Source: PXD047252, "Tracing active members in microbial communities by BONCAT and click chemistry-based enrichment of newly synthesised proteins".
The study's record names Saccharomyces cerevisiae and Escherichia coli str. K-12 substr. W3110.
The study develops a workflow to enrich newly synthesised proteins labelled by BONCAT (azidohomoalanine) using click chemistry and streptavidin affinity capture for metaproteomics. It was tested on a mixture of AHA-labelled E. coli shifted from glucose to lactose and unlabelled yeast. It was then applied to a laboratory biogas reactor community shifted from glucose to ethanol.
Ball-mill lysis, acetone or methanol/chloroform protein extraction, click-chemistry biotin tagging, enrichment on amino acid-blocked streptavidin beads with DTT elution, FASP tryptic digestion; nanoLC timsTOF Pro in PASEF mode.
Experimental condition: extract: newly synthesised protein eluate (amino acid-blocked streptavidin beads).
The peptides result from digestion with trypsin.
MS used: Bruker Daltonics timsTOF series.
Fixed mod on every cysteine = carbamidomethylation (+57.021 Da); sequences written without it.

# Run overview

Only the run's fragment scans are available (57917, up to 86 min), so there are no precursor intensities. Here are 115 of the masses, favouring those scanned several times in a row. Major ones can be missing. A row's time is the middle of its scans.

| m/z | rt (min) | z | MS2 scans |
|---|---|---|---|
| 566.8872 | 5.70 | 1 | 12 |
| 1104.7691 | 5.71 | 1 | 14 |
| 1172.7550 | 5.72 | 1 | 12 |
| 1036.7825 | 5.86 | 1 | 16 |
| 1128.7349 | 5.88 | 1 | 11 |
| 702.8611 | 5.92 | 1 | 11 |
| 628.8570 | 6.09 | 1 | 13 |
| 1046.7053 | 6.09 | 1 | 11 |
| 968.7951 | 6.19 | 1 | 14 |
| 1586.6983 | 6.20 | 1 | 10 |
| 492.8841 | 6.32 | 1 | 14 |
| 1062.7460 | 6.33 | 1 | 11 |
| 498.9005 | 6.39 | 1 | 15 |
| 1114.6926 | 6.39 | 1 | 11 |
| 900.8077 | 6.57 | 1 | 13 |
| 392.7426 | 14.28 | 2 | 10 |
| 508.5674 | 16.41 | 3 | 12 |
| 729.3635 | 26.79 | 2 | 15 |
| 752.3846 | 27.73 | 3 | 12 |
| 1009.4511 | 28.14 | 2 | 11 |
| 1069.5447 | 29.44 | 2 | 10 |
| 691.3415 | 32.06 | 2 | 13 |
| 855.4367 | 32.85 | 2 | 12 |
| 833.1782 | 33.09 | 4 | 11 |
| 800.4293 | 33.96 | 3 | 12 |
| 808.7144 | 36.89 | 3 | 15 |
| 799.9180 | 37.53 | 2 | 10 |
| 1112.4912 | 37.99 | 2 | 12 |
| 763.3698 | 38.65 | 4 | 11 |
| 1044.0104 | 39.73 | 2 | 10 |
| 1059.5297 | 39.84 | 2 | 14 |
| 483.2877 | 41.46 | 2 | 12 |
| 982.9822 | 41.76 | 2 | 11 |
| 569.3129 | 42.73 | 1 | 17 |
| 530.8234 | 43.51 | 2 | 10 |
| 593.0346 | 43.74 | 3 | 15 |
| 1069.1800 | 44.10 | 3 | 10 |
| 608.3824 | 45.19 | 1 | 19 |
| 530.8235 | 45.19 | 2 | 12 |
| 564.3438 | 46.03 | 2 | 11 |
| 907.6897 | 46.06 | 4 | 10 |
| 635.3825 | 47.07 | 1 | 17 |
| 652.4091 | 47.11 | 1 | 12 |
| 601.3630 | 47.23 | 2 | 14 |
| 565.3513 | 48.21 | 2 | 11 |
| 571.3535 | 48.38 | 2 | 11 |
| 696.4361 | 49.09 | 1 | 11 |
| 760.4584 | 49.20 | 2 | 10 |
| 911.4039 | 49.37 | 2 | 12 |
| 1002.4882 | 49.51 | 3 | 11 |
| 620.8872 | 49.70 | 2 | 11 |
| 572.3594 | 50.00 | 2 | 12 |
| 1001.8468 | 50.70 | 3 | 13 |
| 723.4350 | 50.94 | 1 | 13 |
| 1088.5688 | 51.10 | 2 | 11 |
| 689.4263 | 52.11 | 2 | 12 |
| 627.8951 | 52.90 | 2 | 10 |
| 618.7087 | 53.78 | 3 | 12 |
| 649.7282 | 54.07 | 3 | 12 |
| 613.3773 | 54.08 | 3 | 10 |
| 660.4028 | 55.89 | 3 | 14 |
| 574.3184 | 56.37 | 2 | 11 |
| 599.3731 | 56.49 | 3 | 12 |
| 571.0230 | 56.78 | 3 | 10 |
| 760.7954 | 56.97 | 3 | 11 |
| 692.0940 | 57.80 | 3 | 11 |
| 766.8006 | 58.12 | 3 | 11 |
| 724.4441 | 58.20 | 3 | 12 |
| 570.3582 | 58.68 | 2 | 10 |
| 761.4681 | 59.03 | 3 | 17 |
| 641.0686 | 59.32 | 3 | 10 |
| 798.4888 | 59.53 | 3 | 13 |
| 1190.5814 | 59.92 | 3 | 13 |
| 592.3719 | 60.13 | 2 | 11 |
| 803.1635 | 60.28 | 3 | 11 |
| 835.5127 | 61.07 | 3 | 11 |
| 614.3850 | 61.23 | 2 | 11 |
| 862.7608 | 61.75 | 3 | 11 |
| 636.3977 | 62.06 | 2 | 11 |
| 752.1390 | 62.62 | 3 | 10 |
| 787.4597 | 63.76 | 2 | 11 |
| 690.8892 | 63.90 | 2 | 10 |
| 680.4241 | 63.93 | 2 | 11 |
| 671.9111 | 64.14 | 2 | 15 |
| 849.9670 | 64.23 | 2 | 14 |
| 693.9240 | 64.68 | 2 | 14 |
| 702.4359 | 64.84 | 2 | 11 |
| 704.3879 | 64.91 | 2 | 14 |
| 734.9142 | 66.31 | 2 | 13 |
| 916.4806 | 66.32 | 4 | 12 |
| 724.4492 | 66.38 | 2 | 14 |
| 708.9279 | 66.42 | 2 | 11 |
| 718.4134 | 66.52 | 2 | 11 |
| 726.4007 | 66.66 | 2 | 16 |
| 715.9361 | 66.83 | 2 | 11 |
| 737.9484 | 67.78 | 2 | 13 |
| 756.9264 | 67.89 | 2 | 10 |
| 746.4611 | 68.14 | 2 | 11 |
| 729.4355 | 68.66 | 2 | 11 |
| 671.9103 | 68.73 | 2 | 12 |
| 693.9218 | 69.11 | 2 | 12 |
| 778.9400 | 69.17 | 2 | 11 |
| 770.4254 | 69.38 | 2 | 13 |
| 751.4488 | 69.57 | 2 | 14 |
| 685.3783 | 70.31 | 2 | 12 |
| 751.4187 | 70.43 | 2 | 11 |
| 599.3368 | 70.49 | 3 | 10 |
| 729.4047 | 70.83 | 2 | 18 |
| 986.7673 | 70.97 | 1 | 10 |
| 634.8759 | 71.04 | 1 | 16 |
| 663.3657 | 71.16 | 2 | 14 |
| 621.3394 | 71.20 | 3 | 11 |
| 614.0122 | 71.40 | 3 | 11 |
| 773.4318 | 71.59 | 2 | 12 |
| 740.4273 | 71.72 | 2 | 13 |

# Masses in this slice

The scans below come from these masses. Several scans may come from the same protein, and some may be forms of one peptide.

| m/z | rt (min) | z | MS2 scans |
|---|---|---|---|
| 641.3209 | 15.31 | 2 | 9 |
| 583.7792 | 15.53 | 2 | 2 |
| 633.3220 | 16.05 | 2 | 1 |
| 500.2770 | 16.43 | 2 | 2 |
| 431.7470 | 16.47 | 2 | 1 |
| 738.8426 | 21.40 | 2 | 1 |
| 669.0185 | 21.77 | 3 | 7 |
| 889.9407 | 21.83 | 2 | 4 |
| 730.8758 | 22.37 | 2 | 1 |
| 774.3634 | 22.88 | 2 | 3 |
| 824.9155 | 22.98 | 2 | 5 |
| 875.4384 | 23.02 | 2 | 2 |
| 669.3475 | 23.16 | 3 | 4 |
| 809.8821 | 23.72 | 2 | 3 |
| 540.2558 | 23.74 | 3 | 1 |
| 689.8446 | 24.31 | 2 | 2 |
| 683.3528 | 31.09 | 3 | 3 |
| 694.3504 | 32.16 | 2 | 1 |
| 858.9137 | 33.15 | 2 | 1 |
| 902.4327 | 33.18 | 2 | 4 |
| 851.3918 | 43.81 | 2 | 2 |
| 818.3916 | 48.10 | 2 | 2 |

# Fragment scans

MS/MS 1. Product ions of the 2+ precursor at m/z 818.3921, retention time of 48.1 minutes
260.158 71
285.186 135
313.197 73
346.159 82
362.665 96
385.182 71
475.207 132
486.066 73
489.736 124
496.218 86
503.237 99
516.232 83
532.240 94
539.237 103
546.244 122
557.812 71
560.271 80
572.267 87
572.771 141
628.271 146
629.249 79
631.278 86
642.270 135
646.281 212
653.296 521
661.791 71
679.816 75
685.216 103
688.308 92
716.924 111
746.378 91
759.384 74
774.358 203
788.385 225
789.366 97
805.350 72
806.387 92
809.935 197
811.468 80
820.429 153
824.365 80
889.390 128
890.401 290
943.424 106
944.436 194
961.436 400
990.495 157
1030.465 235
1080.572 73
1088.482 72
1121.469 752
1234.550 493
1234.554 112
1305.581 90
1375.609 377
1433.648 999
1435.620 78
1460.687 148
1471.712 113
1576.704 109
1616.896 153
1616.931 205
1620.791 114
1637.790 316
Fragment annotation: 260.16 = y3, 746.38 = y8, 990.50 = y10, 532.24 = b7, 646.28 = b8, 890.40 = b10, 961.44 = b11, 1121.47 = b12, 1234.55 = b13, 1305.58 = b14, 1433.65 = b16, 628.27 = b8-H2O, 629.25 = b8-NH3, 943.42 = b11-H2O
Proposed sequence: TAGSSGANPFACIAAGIA
Confidence: confident, 99%
Not ruled out: n/a
Source protein: Citrate synthase (gltA, P0ABH7)

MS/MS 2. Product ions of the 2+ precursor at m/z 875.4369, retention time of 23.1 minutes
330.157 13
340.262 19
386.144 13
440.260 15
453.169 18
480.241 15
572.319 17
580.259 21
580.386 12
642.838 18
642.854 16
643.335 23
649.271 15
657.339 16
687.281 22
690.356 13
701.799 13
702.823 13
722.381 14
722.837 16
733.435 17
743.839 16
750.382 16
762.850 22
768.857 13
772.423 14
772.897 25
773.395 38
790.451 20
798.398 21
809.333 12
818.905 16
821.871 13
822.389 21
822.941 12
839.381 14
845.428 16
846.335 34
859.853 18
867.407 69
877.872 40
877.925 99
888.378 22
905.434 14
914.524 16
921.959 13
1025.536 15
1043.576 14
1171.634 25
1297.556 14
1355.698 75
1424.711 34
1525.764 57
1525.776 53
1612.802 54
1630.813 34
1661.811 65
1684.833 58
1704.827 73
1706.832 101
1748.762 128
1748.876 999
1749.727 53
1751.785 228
Fragment annotation: 580.26 = y6, 1297.56 = y12, 649.27 = y12 2+, 818.91 = y15 2+, 340.26 = b3, 642.84 = b11 2+, 1355.70 = b12, 1630.81 = b15, 1424.71 = b13-H2O, 1525.78 = b14-H2O, 1612.80 = b15-H2O, 643.34 = b11 2+ isotope
Proposed sequence: ILILHADHEQNASTST
Confidence: likely, 80%
Not ruled out: n/a
Source protein: Citrate synthase (gltA, P0ABH7), if the peptide is right

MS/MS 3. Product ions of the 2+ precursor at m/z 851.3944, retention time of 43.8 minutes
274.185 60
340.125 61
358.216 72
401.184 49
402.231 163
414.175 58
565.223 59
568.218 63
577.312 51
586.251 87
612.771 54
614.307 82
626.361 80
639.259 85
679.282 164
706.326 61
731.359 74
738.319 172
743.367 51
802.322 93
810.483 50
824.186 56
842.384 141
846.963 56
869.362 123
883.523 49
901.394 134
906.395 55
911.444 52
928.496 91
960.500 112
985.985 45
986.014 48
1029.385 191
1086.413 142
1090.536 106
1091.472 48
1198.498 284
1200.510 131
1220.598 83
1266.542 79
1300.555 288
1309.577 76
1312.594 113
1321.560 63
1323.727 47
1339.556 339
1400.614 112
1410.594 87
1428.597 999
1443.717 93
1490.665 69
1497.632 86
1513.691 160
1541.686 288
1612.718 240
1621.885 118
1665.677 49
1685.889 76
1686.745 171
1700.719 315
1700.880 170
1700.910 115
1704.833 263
Fragment annotation: 402.23 = y5, 340.13 = b3, 568.22 = b5, 639.26 = b6, 738.32 = b7, 869.36 = b8, 1029.39 = b9, 1086.41 = b10, 1300.56 = b12, 679.28 = b13 2+, 1428.60 = b14, 1541.69 = b15, 1612.72 = b16, 1339.56 = b13-H2O, 1410.59 = b14-H2O, 1400.61 = a14, 1513.69 = a15, 842.38 = parent-H2O 2+
Proposed sequence: DSHPMAVMCGITGALAA
Confidence: confident, 99%
Not ruled out: n/a
Source protein: Citrate synthase (gltA, P0ABH7)

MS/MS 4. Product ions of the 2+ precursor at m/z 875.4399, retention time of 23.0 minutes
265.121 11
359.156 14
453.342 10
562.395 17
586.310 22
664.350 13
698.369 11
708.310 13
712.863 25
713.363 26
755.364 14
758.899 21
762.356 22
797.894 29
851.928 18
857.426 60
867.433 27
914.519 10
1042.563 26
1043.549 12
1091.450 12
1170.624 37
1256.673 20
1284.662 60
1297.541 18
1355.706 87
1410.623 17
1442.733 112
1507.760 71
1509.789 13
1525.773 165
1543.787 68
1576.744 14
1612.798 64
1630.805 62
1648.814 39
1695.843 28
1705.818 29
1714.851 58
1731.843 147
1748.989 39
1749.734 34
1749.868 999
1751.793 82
Fragment annotation: 708.31 = y7, 1297.54 = y12, 1410.62 = y13, 762.36 = y14 2+, 453.34 = b4, 1042.56 = b9, 1170.62 = b10, 1284.66 = b11, 1355.71 = b12, 1442.73 = b13, 1543.79 = b14, 1630.81 = b15, 712.86 = b13-H2O 2+, 713.36 = b13-NH3 2+, 1525.77 = b14-H2O, 1612.80 = b15-H2O, 1256.67 = a11, 1749.87 = parent
Proposed sequence: ILILHADHEQNASTST
Confidence: confident, 99%
Not ruled out: n/a
Source protein: Citrate synthase (gltA, P0ABH7)

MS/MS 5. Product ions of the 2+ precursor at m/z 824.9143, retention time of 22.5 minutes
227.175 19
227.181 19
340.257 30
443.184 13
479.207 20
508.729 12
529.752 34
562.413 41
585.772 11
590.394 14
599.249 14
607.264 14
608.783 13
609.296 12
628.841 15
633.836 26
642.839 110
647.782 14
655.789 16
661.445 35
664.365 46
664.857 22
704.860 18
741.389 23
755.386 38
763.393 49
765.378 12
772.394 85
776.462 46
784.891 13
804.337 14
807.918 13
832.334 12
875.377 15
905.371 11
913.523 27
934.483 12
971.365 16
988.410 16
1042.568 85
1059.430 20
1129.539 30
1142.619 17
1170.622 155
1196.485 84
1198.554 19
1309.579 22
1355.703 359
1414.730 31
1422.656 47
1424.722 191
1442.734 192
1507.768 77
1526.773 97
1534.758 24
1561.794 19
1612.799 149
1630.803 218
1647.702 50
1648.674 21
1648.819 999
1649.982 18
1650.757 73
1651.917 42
Against scan 4, this peptide measures about 101.05 Da lighter. Recurring here: that scan's b9, b10, b12 and b13. Moved by the same mass: that scan's y7 to 607.26 (y6 here), y12 to 1196.49 (y11 here), y13 to 1309.58 (y12 here).
Fragment annotation: 479.21 = y5, 607.26 = y6, 988.41 = y9, 1059.43 = y10, 1196.49 = y11, 1309.58 = y12, 1422.66 = y13, 227.18 = b2, 340.26 = b3, 590.39 = b5, 661.45 = b6, 776.46 = b7, 913.52 = b8, 1042.57 = b9, 1170.62 = b10, 642.84 = b11 2+, 1355.70 = b12, 1442.73 = b13, 772.39 = b14 2+, 971.37 = y9-NH3, 633.84 = b11-H2O 2+, 1424.72 = b13-H2O, 1526.77 = b14-NH3, 763.39 = b14-H2O 2+, 1414.73 = a13, 1648.82 = parent, 443.18 = int(EQNA)
Proposed sequence: ILILHADHEQNASTS
Confidence: confident, 99%
Not ruled out: n/a
Source protein: Citrate synthase (gltA, P0ABH7)

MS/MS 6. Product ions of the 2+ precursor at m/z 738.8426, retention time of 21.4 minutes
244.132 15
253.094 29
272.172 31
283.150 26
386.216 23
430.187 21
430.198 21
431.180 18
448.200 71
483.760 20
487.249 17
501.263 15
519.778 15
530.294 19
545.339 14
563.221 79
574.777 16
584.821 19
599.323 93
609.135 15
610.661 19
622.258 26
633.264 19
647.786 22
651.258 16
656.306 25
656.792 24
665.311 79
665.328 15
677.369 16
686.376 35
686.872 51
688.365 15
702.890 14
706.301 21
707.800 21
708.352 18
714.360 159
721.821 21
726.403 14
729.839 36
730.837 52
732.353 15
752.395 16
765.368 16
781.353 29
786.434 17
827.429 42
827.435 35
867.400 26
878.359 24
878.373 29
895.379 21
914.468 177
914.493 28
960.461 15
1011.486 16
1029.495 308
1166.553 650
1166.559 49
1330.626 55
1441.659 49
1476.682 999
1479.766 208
Fragment annotation: 272.17 = y2, 386.22 = y3, 599.32 = y5, 714.36 = y6, 827.44 = y7, 914.47 = y8, 1029.50 = y9, 1166.55 = y10, 665.31 = y11 2+, 448.20 = b3, 563.22 = b4, 878.37 = b7, 1011.49 = y9-H2O, 574.78 = y10-H2O 2+, 656.31 = y11-H2O 2+, 656.79 = y11-NH3 2+, 430.19 = b3-H2O, 283.15 = a2, 729.84 = parent-H2O 2+, 1476.68 = parent, 253.09 = int(HD), 431.18 = int(DSLD)
Proposed sequence: FYHDSLDVNNPR
Confidence: confident, 99%
Not ruled out: n/a
Source protein: Citrate synthase (gltA, P0ABH7)

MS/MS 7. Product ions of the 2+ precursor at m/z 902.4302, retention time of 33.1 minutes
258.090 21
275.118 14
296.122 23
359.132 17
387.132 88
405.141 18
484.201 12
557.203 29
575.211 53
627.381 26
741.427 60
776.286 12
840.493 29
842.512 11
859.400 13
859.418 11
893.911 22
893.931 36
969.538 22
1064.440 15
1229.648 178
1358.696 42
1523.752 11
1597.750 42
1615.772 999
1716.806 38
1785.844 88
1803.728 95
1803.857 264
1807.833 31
Fragment annotation: 627.38 = y5, 741.43 = y6, 840.49 = y7, 969.54 = y8, 1229.65 = y10, 1358.70 = y11, 1615.77 = y13, 1716.81 = y14, 575.21 = b5, 1597.75 = y13-H2O, 557.20 = b5-H2O, 893.91 = parent-NH3 2+, 1803.86 = parent, 258.09 = int(PC), 387.13 = int(PCE), 776.29 = int(PCEPYE)
Proposed sequence: STPCEPYEVNPILER
Confidence: confident, 99%
Not ruled out: n/a
Source protein: Citrate synthase (gltA, P0ABH7)

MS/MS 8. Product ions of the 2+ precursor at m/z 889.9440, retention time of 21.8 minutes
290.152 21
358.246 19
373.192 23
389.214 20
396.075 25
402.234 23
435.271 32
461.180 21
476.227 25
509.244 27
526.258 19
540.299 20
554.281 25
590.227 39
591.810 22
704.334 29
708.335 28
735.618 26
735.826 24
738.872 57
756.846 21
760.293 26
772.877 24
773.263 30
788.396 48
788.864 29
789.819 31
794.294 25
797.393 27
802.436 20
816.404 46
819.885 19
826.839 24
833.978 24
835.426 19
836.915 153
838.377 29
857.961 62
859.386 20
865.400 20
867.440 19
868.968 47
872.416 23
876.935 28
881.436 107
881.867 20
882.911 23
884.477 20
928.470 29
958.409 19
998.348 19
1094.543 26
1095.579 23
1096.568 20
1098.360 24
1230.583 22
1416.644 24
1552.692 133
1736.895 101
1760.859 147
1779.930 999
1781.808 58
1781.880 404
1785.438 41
Fragment annotation: 835.43 = y8, 708.34 = y13 2+, 1552.69 = y14, 435.27 = b4, 816.40 = b7, 881.44 = parent-NH3 2+
Proposed sequence: ILHADHEQNASTSTVR
Confidence: possible, 55%
Not ruled out: n/a
Source protein: Citrate synthase (gltA, P0ABH7), if the peptide is right

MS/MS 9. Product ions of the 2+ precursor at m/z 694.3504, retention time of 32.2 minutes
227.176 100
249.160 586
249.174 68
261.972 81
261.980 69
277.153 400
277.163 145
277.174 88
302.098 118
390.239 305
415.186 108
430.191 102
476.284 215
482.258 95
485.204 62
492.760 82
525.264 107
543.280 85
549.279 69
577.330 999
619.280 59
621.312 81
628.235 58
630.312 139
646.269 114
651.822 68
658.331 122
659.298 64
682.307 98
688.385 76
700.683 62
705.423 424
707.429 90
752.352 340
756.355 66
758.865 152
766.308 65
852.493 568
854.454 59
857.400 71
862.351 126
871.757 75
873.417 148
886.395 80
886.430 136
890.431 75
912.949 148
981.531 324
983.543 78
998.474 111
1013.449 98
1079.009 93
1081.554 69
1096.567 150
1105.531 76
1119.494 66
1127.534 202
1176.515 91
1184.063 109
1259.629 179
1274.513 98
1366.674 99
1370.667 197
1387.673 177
Fragment annotation: 476.28 = y4, 577.33 = y5, 705.42 = y6, 852.49 = y7, 981.53 = y8, 1096.57 = y9, 1259.63 = y10, 630.31 = y10 2+, 1013.45 = b8, 688.39 = y6-NH3, 482.26 = y8-H2O 2+, 621.31 = y10-H2O 2+
Proposed sequence: QYDEFKTTVTR
Confidence: probable, 90%
Not ruled out: n/a
Source protein: Citrate synthase (gltA, P0ABH7)

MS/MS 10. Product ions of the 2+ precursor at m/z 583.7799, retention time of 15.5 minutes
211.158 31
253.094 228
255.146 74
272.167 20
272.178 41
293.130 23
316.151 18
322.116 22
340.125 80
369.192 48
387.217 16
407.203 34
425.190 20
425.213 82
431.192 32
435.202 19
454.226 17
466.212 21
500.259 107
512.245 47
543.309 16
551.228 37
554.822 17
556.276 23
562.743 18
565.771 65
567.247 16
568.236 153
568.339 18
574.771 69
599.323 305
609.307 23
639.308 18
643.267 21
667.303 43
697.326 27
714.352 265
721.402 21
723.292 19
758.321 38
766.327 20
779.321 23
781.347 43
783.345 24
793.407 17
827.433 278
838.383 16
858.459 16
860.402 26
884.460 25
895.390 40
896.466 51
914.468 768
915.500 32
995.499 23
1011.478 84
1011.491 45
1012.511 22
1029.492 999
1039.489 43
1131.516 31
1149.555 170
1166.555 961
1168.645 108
Relative to scan 6, the neutral mass is about 310.13 Da lighter. Shared peaks include that scan's y5, y6, y7, y8 and y9. Shifted by that mass: scan 6's b4 to 253.09 (b2 here), b7 to 568.24 (b5 here).
Fragment annotation: 500.26 = y4, 599.32 = y5, 714.35 = y6, 827.43 = y7, 914.47 = y8, 1029.49 = y9, 253.09 = b2, 340.13 = b3, 568.24 = b5, 667.30 = b6, 781.35 = b7, 895.39 = b8, 255.15 = y2-NH3, 369.19 = y3-NH3, 697.33 = y6-NH3, 896.47 = y8-H2O, 1011.49 = y9-H2O, 322.12 = b3-H2O, 435.20 = b4-H2O, 639.31 = a6, 574.77 = parent-H2O 2+, 1166.56 = parent, 316.15 = int(DSL), 425.21 = int(VNNP)
Proposed sequence: HDSLDVNNPR
Confidence: confident, 99%
Not ruled out: n/a
Source protein: Citrate synthase (gltA, P0ABH7)

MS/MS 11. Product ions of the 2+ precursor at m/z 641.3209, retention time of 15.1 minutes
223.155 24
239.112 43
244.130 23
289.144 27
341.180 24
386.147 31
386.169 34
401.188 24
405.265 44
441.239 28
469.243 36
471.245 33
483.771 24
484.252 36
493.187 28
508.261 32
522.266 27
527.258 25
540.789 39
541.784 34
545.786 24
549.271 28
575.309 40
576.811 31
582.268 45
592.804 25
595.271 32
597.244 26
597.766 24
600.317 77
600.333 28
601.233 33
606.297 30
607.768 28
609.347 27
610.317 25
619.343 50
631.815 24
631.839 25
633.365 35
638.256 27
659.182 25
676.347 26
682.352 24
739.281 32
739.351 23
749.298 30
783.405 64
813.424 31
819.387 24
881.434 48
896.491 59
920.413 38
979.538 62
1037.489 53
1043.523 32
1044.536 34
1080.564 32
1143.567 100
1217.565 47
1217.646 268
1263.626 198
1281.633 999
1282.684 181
Fragment annotation: 783.41 = y6, 896.49 = y7, 1043.52 = y8, 522.27 = y8 2+, 239.11 = b2, 386.15 = b3, 1281.63 = parent
Proposed sequence: HTM[Oxidation]IHEQITR
Confidence: probable, 90%
Not ruled out: n/a
Source protein: Citrate synthase (gltA, P0ABH7)

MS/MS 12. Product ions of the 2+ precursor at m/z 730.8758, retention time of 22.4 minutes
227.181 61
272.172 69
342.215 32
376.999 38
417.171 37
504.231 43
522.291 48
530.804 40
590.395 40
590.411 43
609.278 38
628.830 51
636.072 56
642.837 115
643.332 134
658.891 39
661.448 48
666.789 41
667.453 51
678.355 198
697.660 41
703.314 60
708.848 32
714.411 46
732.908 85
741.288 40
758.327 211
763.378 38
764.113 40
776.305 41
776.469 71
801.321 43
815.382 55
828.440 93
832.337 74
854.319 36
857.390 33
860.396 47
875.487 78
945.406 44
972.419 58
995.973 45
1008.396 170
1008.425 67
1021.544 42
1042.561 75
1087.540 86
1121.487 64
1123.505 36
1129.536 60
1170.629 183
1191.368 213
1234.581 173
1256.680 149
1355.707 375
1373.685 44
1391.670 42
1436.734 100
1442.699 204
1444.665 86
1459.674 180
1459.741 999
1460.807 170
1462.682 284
Against scan 5, this peptide measures about 188.08 Da lighter. Shared peaks include that scan's b5, b6, b7, b9, b10, b11 2+ and b12. Moved by the same mass, divided by the ion's charge: scan 5's b14 2+ to 678.36 (b12 2+ here), y11 to 1008.43 (y9 here), y12 to 1121.49 (y10 here), y13 to 1234.58 (y11 here).
Fragment annotation: 1008.43 = y9, 1121.49 = y10, 1234.58 = y11, 590.40 = b5, 661.45 = b6, 776.47 = b7, 1042.56 = b9, 1170.63 = b10, 642.84 = b11 2+, 1355.71 = b12, 678.36 = b12 2+, 854.32 = y8-NH3, 609.28 = y11-NH3 2+
Proposed sequence: ILILHADHEQNAS
Confidence: confident, 99%
Not ruled out: n/a
Source protein: Citrate synthase (gltA, P0ABH7)

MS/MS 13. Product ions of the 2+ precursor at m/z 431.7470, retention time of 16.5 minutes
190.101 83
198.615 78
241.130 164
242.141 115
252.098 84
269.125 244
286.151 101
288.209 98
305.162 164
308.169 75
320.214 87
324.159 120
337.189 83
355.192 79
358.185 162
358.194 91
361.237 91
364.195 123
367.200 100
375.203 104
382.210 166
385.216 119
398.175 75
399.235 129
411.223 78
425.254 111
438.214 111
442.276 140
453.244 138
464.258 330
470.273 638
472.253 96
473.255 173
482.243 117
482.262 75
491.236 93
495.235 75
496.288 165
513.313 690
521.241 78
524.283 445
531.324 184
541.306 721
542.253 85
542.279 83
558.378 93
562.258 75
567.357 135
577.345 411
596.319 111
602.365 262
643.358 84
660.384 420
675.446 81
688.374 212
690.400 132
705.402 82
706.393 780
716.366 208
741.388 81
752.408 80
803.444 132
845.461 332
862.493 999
Fragment annotation: 464.26 = y4, 577.35 = y5, 706.39 = y6, 286.15 = b2, 399.24 = b3, 470.27 = b4, 541.31 = b5, 688.37 = b6, 305.16 = y2-NH3, 269.13 = b2-NH3, 382.21 = b3-NH3, 453.24 = b4-NH3, 524.28 = b5-NH3, 442.28 = a4, 513.31 = a5, 660.38 = a6, 862.49 = parent
Proposed sequence: REIAAFR
Confidence: confident, 99%
Not ruled out: n/a
Source protein: Citrate synthase (gltA, P0ABH7)

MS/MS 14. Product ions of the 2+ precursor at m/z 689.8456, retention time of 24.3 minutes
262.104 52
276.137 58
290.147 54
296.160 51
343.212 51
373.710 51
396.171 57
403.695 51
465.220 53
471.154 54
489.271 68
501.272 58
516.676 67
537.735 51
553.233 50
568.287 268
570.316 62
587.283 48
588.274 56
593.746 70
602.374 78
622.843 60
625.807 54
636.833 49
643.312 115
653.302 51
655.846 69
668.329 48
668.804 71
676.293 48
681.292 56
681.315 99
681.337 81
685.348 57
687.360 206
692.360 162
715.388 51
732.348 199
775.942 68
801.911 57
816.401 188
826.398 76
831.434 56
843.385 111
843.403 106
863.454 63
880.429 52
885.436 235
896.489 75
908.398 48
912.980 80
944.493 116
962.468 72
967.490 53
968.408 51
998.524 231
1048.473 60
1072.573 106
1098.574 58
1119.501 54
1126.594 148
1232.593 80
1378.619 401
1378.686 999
Fragment annotation: 967.49 = y10, 568.29 = y12 2+, 1048.47 = b11, 1119.50 = b12, 1232.59 = b13, 588.27 = b6-H2O, 681.34 = parent-NH3 2+, 1378.69 = parent
Proposed sequence: WGPAHGGANEAALK
Confidence: possible, 55%
Not ruled out: n/a
Source protein: Citrate synthase (gltA, P0ABH7), if the peptide is right

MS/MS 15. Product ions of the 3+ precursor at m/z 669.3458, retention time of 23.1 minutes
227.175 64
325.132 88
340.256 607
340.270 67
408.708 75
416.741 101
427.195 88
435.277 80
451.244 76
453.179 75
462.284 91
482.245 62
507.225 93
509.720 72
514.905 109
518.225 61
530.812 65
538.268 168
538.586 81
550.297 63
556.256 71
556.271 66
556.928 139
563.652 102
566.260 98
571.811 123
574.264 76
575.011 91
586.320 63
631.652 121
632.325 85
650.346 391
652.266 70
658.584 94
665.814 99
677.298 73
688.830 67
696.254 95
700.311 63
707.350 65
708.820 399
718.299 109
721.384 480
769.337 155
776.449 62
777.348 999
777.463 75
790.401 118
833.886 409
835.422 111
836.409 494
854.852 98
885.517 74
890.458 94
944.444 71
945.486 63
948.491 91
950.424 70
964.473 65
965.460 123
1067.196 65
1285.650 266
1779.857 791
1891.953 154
Against scan 5, this peptide measures about 357.20 Da heavier. Shared peaks include scan 5's b2 and b3. Moved by the same mass: that scan's y5 to 836.41 (y8 here), y6 to 964.47 (y9 here), y13 to 1779.86 (y16 here).
Fragment annotation: 650.35 = y6, 721.38 = y7, 836.41 = y8, 964.47 = y9, 708.82 = y13 2+, 777.35 = y14 2+, 833.89 = y15 2+, 1779.86 = y16, 631.65 = y17 3+, 227.18 = b2, 340.26 = b3, 1285.65 = b11, 700.31 = y13-NH3 2+
Proposed sequence: ILILHADHEQN[Deamidated]ASTSTVR
Confidence: probable, 90%
Not ruled out: n/a
Source protein: Citrate synthase (gltA, P0ABH7)

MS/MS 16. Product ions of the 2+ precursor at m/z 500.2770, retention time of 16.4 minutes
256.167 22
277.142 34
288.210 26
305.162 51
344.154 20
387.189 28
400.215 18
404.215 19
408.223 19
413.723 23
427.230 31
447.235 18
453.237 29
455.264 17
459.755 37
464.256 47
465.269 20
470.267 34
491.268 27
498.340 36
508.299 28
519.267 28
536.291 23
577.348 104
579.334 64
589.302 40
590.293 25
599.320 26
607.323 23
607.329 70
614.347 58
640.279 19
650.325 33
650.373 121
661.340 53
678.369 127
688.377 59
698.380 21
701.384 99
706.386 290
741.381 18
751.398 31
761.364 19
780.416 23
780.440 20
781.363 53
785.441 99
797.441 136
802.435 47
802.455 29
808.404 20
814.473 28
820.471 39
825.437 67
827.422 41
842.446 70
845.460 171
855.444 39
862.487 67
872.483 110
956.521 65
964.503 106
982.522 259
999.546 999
Against scan 13, this peptide measures about 137.06 Da heavier. Recurring here: scan 13's y4, y5 and y6. Shifted by that mass: scan 13's b3 to 536.29 (b4 here), b4 to 607.33 (b5 here), b5 to 678.37 (b6 here), b6 to 825.44 (b7 here).
Fragment annotation: 464.26 = y4, 577.35 = y5, 706.39 = y6, 862.49 = y7, 536.29 = b4, 607.33 = b5, 678.37 = b6, 825.44 = b7, 305.16 = y2-NH3, 447.24 = y4-NH3, 688.38 = y6-H2O, 845.46 = y7-NH3, 277.14 = b2-NH3, 519.27 = b4-NH3, 590.29 = b5-NH3, 661.34 = b6-NH3, 808.40 = b7-NH3, 404.22 = b7-H2O 2+, 508.30 = a4, 579.33 = a5, 650.37 = a6, 797.44 = a7, 491.27 = parent-H2O 2+, 999.55 = parent, 256.17 = int(IAA)
Proposed sequence: HREIAAFR
Confidence: confident, 99%
Not ruled out: n/a
Source protein: Citrate synthase (gltA, P0ABH7)

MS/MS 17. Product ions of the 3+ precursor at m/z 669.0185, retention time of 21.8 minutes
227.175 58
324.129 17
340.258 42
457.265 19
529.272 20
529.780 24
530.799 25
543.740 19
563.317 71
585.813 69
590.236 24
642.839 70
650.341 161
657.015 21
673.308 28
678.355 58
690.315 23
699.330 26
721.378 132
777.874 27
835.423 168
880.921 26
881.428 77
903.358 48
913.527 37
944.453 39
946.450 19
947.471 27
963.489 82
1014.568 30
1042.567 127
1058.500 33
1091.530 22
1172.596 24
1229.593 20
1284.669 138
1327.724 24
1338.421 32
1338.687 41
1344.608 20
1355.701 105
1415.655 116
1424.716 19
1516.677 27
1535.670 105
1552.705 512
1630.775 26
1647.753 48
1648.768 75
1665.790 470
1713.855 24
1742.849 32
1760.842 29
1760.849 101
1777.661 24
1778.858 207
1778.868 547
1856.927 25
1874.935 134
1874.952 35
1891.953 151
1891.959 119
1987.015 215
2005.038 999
Relative to scan 15, the neutral mass is about 0.98 Da lighter. Shared peaks include that scan's b2, b3, y6 and y7. Moved by the same mass: scan 15's b11 to 1284.67, y8 to 835.42, y9 to 963.49, y16 to 1778.87.
Fragment annotation: 563.32 = y5, 650.34 = y6, 721.38 = y7, 835.42 = y8, 963.49 = y9, 1229.59 = y11, 1344.61 = y12, 1415.66 = y13, 1552.71 = y14, 1665.79 = y15, 1778.87 = y16, 1891.96 = y17, 227.18 = b2, 340.26 = b3, 913.53 = b8, 457.27 = b8 2+, 1042.57 = b9, 585.81 = b10 2+, 1284.67 = b11, 642.84 = b11 2+, 1355.70 = b12, 678.36 = b12 2+, 946.45 = y9-NH3, 699.33 = y13-H2O 2+, 1535.67 = y14-NH3, 1648.77 = y15-NH3, 1760.85 = y16-H2O, 881.43 = y16-NH3 2+, 1874.94 = y17-NH3, 1338.69 = b12-NH3, 1424.72 = b13-H2O, 1713.86 = b16-H2O, 1014.57 = a9, 2005.04 = parent, 324.13 = int(HAD)
Proposed sequence: ILILHADHEQNASTSTVR
Confidence: confident, 99%
Not ruled out: n/a
Source protein: Citrate synthase (gltA, P0ABH7)

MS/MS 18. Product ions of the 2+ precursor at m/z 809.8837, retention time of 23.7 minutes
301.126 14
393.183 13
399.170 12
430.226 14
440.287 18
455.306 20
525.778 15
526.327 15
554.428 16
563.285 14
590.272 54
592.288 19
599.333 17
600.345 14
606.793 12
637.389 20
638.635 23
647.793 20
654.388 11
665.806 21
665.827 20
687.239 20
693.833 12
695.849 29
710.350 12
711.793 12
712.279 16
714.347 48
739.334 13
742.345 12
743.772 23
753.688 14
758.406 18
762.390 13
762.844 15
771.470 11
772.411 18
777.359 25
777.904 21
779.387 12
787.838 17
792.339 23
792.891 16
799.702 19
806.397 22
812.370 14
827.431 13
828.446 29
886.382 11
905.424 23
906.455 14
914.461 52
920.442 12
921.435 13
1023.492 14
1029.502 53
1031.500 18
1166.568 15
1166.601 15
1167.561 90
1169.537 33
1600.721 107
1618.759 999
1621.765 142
Compared with scan 6, this peptide measures about 142.08 Da heavier. Shared peaks include scan 6's y5, y6, y7, y8, y9 and y10. Moved by the same mass: that scan's b3 to 590.27 (b5 here).
Fragment annotation: 599.33 = y5, 714.35 = y6, 827.43 = y7, 914.46 = y8, 1029.50 = y9, 1166.57 = y10, 590.27 = b5, 792.34 = b7, 905.42 = b8
Proposed sequence: AAFYHDSLDVNNPR
Confidence: probable, 85%
Not ruled out: n/a
Source protein: Citrate synthase (gltA, P0ABH7)

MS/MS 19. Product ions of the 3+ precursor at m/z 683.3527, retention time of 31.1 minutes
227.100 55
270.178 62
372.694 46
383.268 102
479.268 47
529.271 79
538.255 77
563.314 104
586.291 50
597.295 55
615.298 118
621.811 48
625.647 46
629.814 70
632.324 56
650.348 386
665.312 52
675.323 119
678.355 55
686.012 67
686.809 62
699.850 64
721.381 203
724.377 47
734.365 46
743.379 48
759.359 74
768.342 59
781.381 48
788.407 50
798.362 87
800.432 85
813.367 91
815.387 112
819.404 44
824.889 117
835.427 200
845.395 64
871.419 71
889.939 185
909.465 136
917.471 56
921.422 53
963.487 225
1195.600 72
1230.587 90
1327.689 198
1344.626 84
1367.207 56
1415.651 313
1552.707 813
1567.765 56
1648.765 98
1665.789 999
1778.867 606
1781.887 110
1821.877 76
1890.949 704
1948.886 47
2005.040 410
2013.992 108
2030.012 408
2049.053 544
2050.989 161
Against scan 17, this peptide measures about 43.00 Da heavier. Recurring here: that scan's y7, y8, y9, y12, y13, y14, y15 and y16. Moved by the same mass, divided by the ion's charge: scan 17's b2 to 270.18, b3 to 383.27, b11 to 1327.69, b12 2+ to 699.85.
Fragment annotation: 563.31 = y5, 650.35 = y6, 721.38 = y7, 835.43 = y8, 963.49 = y9, 615.30 = y11 2+, 1344.63 = y12, 1415.65 = y13, 1552.71 = y14, 1665.79 = y15, 1778.87 = y16, 889.94 = y16 2+, 270.18 = b2, 383.27 = b3, 1327.69 = b11, 699.85 = b12 2+, 743.38 = b13 2+, 632.32 = y6-H2O, 538.26 = y10-NH3 2+, 768.34 = y14-NH3 2+, 1648.77 = y15-NH3, 824.89 = y15-NH3 2+, 1195.60 = b10-H2O, 734.37 = b13-H2O 2+
Proposed sequence: [Carbamyl]-ILILHADHEQNASTSTVR
Confidence: likely, 75%
Not ruled out: n/a
Source protein: Citrate synthase (gltA, P0ABH7), if the peptide is right

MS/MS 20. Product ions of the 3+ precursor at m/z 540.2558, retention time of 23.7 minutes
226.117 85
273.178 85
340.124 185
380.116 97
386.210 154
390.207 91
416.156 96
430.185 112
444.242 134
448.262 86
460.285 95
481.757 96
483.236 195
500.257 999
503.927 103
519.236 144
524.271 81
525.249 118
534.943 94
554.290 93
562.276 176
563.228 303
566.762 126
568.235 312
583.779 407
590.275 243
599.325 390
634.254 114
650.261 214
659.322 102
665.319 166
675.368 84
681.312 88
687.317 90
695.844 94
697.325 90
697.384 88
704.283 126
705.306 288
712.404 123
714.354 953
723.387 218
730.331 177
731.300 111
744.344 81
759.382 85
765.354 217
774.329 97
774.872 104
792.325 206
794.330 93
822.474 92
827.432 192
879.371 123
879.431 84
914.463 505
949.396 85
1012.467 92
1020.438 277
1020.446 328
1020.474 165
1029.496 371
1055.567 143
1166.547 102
Same neutral mass as scan 18, at another charge and at about the same time. Shared peaks include scan 18's b5, b7, y5, y6, y7, y8, y9 and y10.
Fragment annotation: 386.21 = y3, 500.26 = y4, 599.33 = y5, 714.35 = y6, 827.43 = y7, 914.46 = y8, 1029.50 = y9, 1166.55 = y10, 583.78 = y10 2+, 665.32 = y11 2+, 590.28 = b5, 705.31 = b6, 792.33 = b7, 1020.44 = b9, 483.24 = y4-NH3, 697.33 = y6-NH3, 1012.47 = y9-NH3, 730.33 = y12-NH3 2+, 765.35 = y13-H2O 2+, 774.33 = b7-H2O, 562.28 = a5, 340.12 = int(HDS), 416.16 = int(YHD), 519.24 = int(AFYH)
Proposed sequence: AAFYHDSLDVNNPR
Confidence: confident, 99%
Not ruled out: n/a
Source protein: Citrate synthase (gltA, P0ABH7)

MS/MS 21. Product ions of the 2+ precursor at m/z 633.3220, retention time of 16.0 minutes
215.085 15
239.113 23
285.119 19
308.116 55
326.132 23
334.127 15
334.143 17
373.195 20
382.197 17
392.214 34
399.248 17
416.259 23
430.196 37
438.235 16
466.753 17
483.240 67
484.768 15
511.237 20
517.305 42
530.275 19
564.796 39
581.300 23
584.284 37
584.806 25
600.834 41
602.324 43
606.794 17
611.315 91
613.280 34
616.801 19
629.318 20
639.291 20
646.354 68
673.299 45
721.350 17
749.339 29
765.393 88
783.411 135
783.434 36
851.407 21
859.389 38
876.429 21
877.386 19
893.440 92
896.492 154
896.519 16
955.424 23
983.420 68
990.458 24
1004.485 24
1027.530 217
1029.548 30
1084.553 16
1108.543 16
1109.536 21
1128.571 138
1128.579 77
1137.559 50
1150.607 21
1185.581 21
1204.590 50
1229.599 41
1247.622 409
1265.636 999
Against scan 11, the neutral mass is about 16.00 Da lighter. Shared peaks include that scan's b2, y6 and y7. Shifted by that mass: scan 11's y8 to 1027.53.
Fragment annotation: 517.31 = y4, 646.35 = y5, 783.41 = y6, 392.21 = y6 2+, 896.49 = y7, 1027.53 = y8, 1128.58 = y9, 564.80 = y9 2+, 239.11 = b2, 483.24 = b4, 749.34 = b6, 877.39 = b7, 629.32 = y5-NH3, 765.39 = y6-H2O, 859.39 = b7-H2O, 430.20 = b7-H2O 2+, 1265.64 = parent
Proposed sequence: HTMIHEQITR
Confidence: confident, 99%
Not ruled out: n/a
Source protein: Citrate synthase (gltA, P0ABH7)

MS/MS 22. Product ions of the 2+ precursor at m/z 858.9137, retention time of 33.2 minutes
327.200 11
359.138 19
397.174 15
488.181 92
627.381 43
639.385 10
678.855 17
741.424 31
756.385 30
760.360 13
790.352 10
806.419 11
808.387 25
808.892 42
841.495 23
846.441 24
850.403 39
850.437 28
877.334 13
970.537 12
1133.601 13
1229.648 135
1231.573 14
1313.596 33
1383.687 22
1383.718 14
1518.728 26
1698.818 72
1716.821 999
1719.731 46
Relative to scan 7, the neutral mass is about 87.03 Da lighter. Shared peaks include scan 7's y5, y6 and y10. Moved by the same mass: that scan's b5 to 488.18 (b4 here).
Fragment annotation: 627.38 = y5, 741.42 = y6, 1229.65 = y10, 1518.73 = y12, 808.39 = y13 2+, 359.14 = b3, 488.18 = b4, 877.33 = b7, 850.40 = parent-NH3 2+, 1716.82 = parent, 808.89 = y13 2+ isotope
Proposed sequence: TPCEPYEVNPILER
Confidence: confident, 99%
Not ruled out: n/a
Source protein: Citrate synthase (gltA, P0ABH7)

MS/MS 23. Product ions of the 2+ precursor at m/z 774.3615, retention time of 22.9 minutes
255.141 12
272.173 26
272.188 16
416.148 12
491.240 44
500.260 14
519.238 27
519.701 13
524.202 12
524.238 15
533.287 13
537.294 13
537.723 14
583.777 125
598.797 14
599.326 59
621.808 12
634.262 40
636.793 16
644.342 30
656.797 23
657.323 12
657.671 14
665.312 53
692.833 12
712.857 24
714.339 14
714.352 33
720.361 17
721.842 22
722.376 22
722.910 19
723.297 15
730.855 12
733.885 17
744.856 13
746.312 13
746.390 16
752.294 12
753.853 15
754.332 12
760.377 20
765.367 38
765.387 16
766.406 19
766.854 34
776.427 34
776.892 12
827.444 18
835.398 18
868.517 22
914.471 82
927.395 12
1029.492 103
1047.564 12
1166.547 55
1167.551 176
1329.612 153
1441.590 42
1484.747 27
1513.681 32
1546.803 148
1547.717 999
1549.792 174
Compared with scan 20, this peptide measures about 71.04 Da lighter. Recurring here: that scan's y5, y6, y7, y8, y9, y10, y10 2+ and y11 2+. Shifted by that mass: scan 20's b5 to 519.24 (b4 here), b6 to 634.26 (b5 here).
Fragment annotation: 272.17 = y2, 500.26 = y4, 599.33 = y5, 714.35 = y6, 827.44 = y7, 914.47 = y8, 1029.49 = y9, 1166.55 = y10, 583.78 = y10 2+, 1329.61 = y11, 665.31 = y11 2+, 519.24 = b4, 634.26 = b5, 255.14 = y2-NH3, 656.80 = y11-NH3 2+, 491.24 = a4, 765.37 = parent-H2O 2+, 1547.72 = parent
Proposed sequence: AFYHDSLDVNNPR
Confidence: confident, 99%
Not ruled out: n/a
Source protein: Citrate synthase (gltA, P0ABH7)

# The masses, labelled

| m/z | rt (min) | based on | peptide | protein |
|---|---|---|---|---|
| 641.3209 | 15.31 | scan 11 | HTM[Oxidation]IHEQITR | gltA |
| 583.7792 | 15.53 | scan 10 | HDSLDVNNPR | gltA |
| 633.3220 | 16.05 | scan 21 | HTMIHEQITR | gltA |
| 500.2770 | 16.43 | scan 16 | HREIAAFR | gltA |
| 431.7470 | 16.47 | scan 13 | REIAAFR | gltA |
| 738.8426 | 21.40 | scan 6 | FYHDSLDVNNPR | gltA |
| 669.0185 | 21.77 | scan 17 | ILILHADHEQNASTSTVR | gltA |
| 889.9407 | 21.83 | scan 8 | ILHADHEQNASTSTVR (uncertain) | gltA, if the peptide is right |
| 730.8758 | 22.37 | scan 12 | ILILHADHEQNAS | gltA |
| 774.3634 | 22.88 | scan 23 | AFYHDSLDVNNPR | gltA |
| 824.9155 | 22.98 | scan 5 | ILILHADHEQNASTS | gltA |
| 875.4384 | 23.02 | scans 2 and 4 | ILILHADHEQNASTST | gltA |
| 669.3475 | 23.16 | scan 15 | ILILHADHEQN[Deamidated]ASTSTVR | gltA |
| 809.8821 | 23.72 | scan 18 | AAFYHDSLDVNNPR | gltA |
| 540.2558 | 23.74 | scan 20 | AAFYHDSLDVNNPR | gltA |
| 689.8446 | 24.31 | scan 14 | WGPAHGGANEAALK (uncertain) | gltA, if the peptide is right |
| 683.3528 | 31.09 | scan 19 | [Carbamyl]-ILILHADHEQNASTSTVR (uncertain) | gltA, if the peptide is right |
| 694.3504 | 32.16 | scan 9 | QYDEFKTTVTR | gltA |
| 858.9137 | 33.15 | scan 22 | TPCEPYEVNPILER | gltA |
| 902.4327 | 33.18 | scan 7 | STPCEPYEVNPILER | gltA |
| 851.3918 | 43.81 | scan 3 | DSHPMAVMCGITGALAA | gltA |
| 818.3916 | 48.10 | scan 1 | TAGSSGANPFACIAAGIA | gltA |

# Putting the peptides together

- Scans 1, 3, 4, 5, 6, 7, 9, 10, 11, 12, 13, 15, 16, 17, 18, 20, 21, 22 and 23: 16 peptides of Citrate synthase (gltA, P0ABH7). These scans cover residues 100-120, 128-164, 204-218 and 223-258 of its 427 residues. Scans 2, 8, 14 and 19 may belong here too.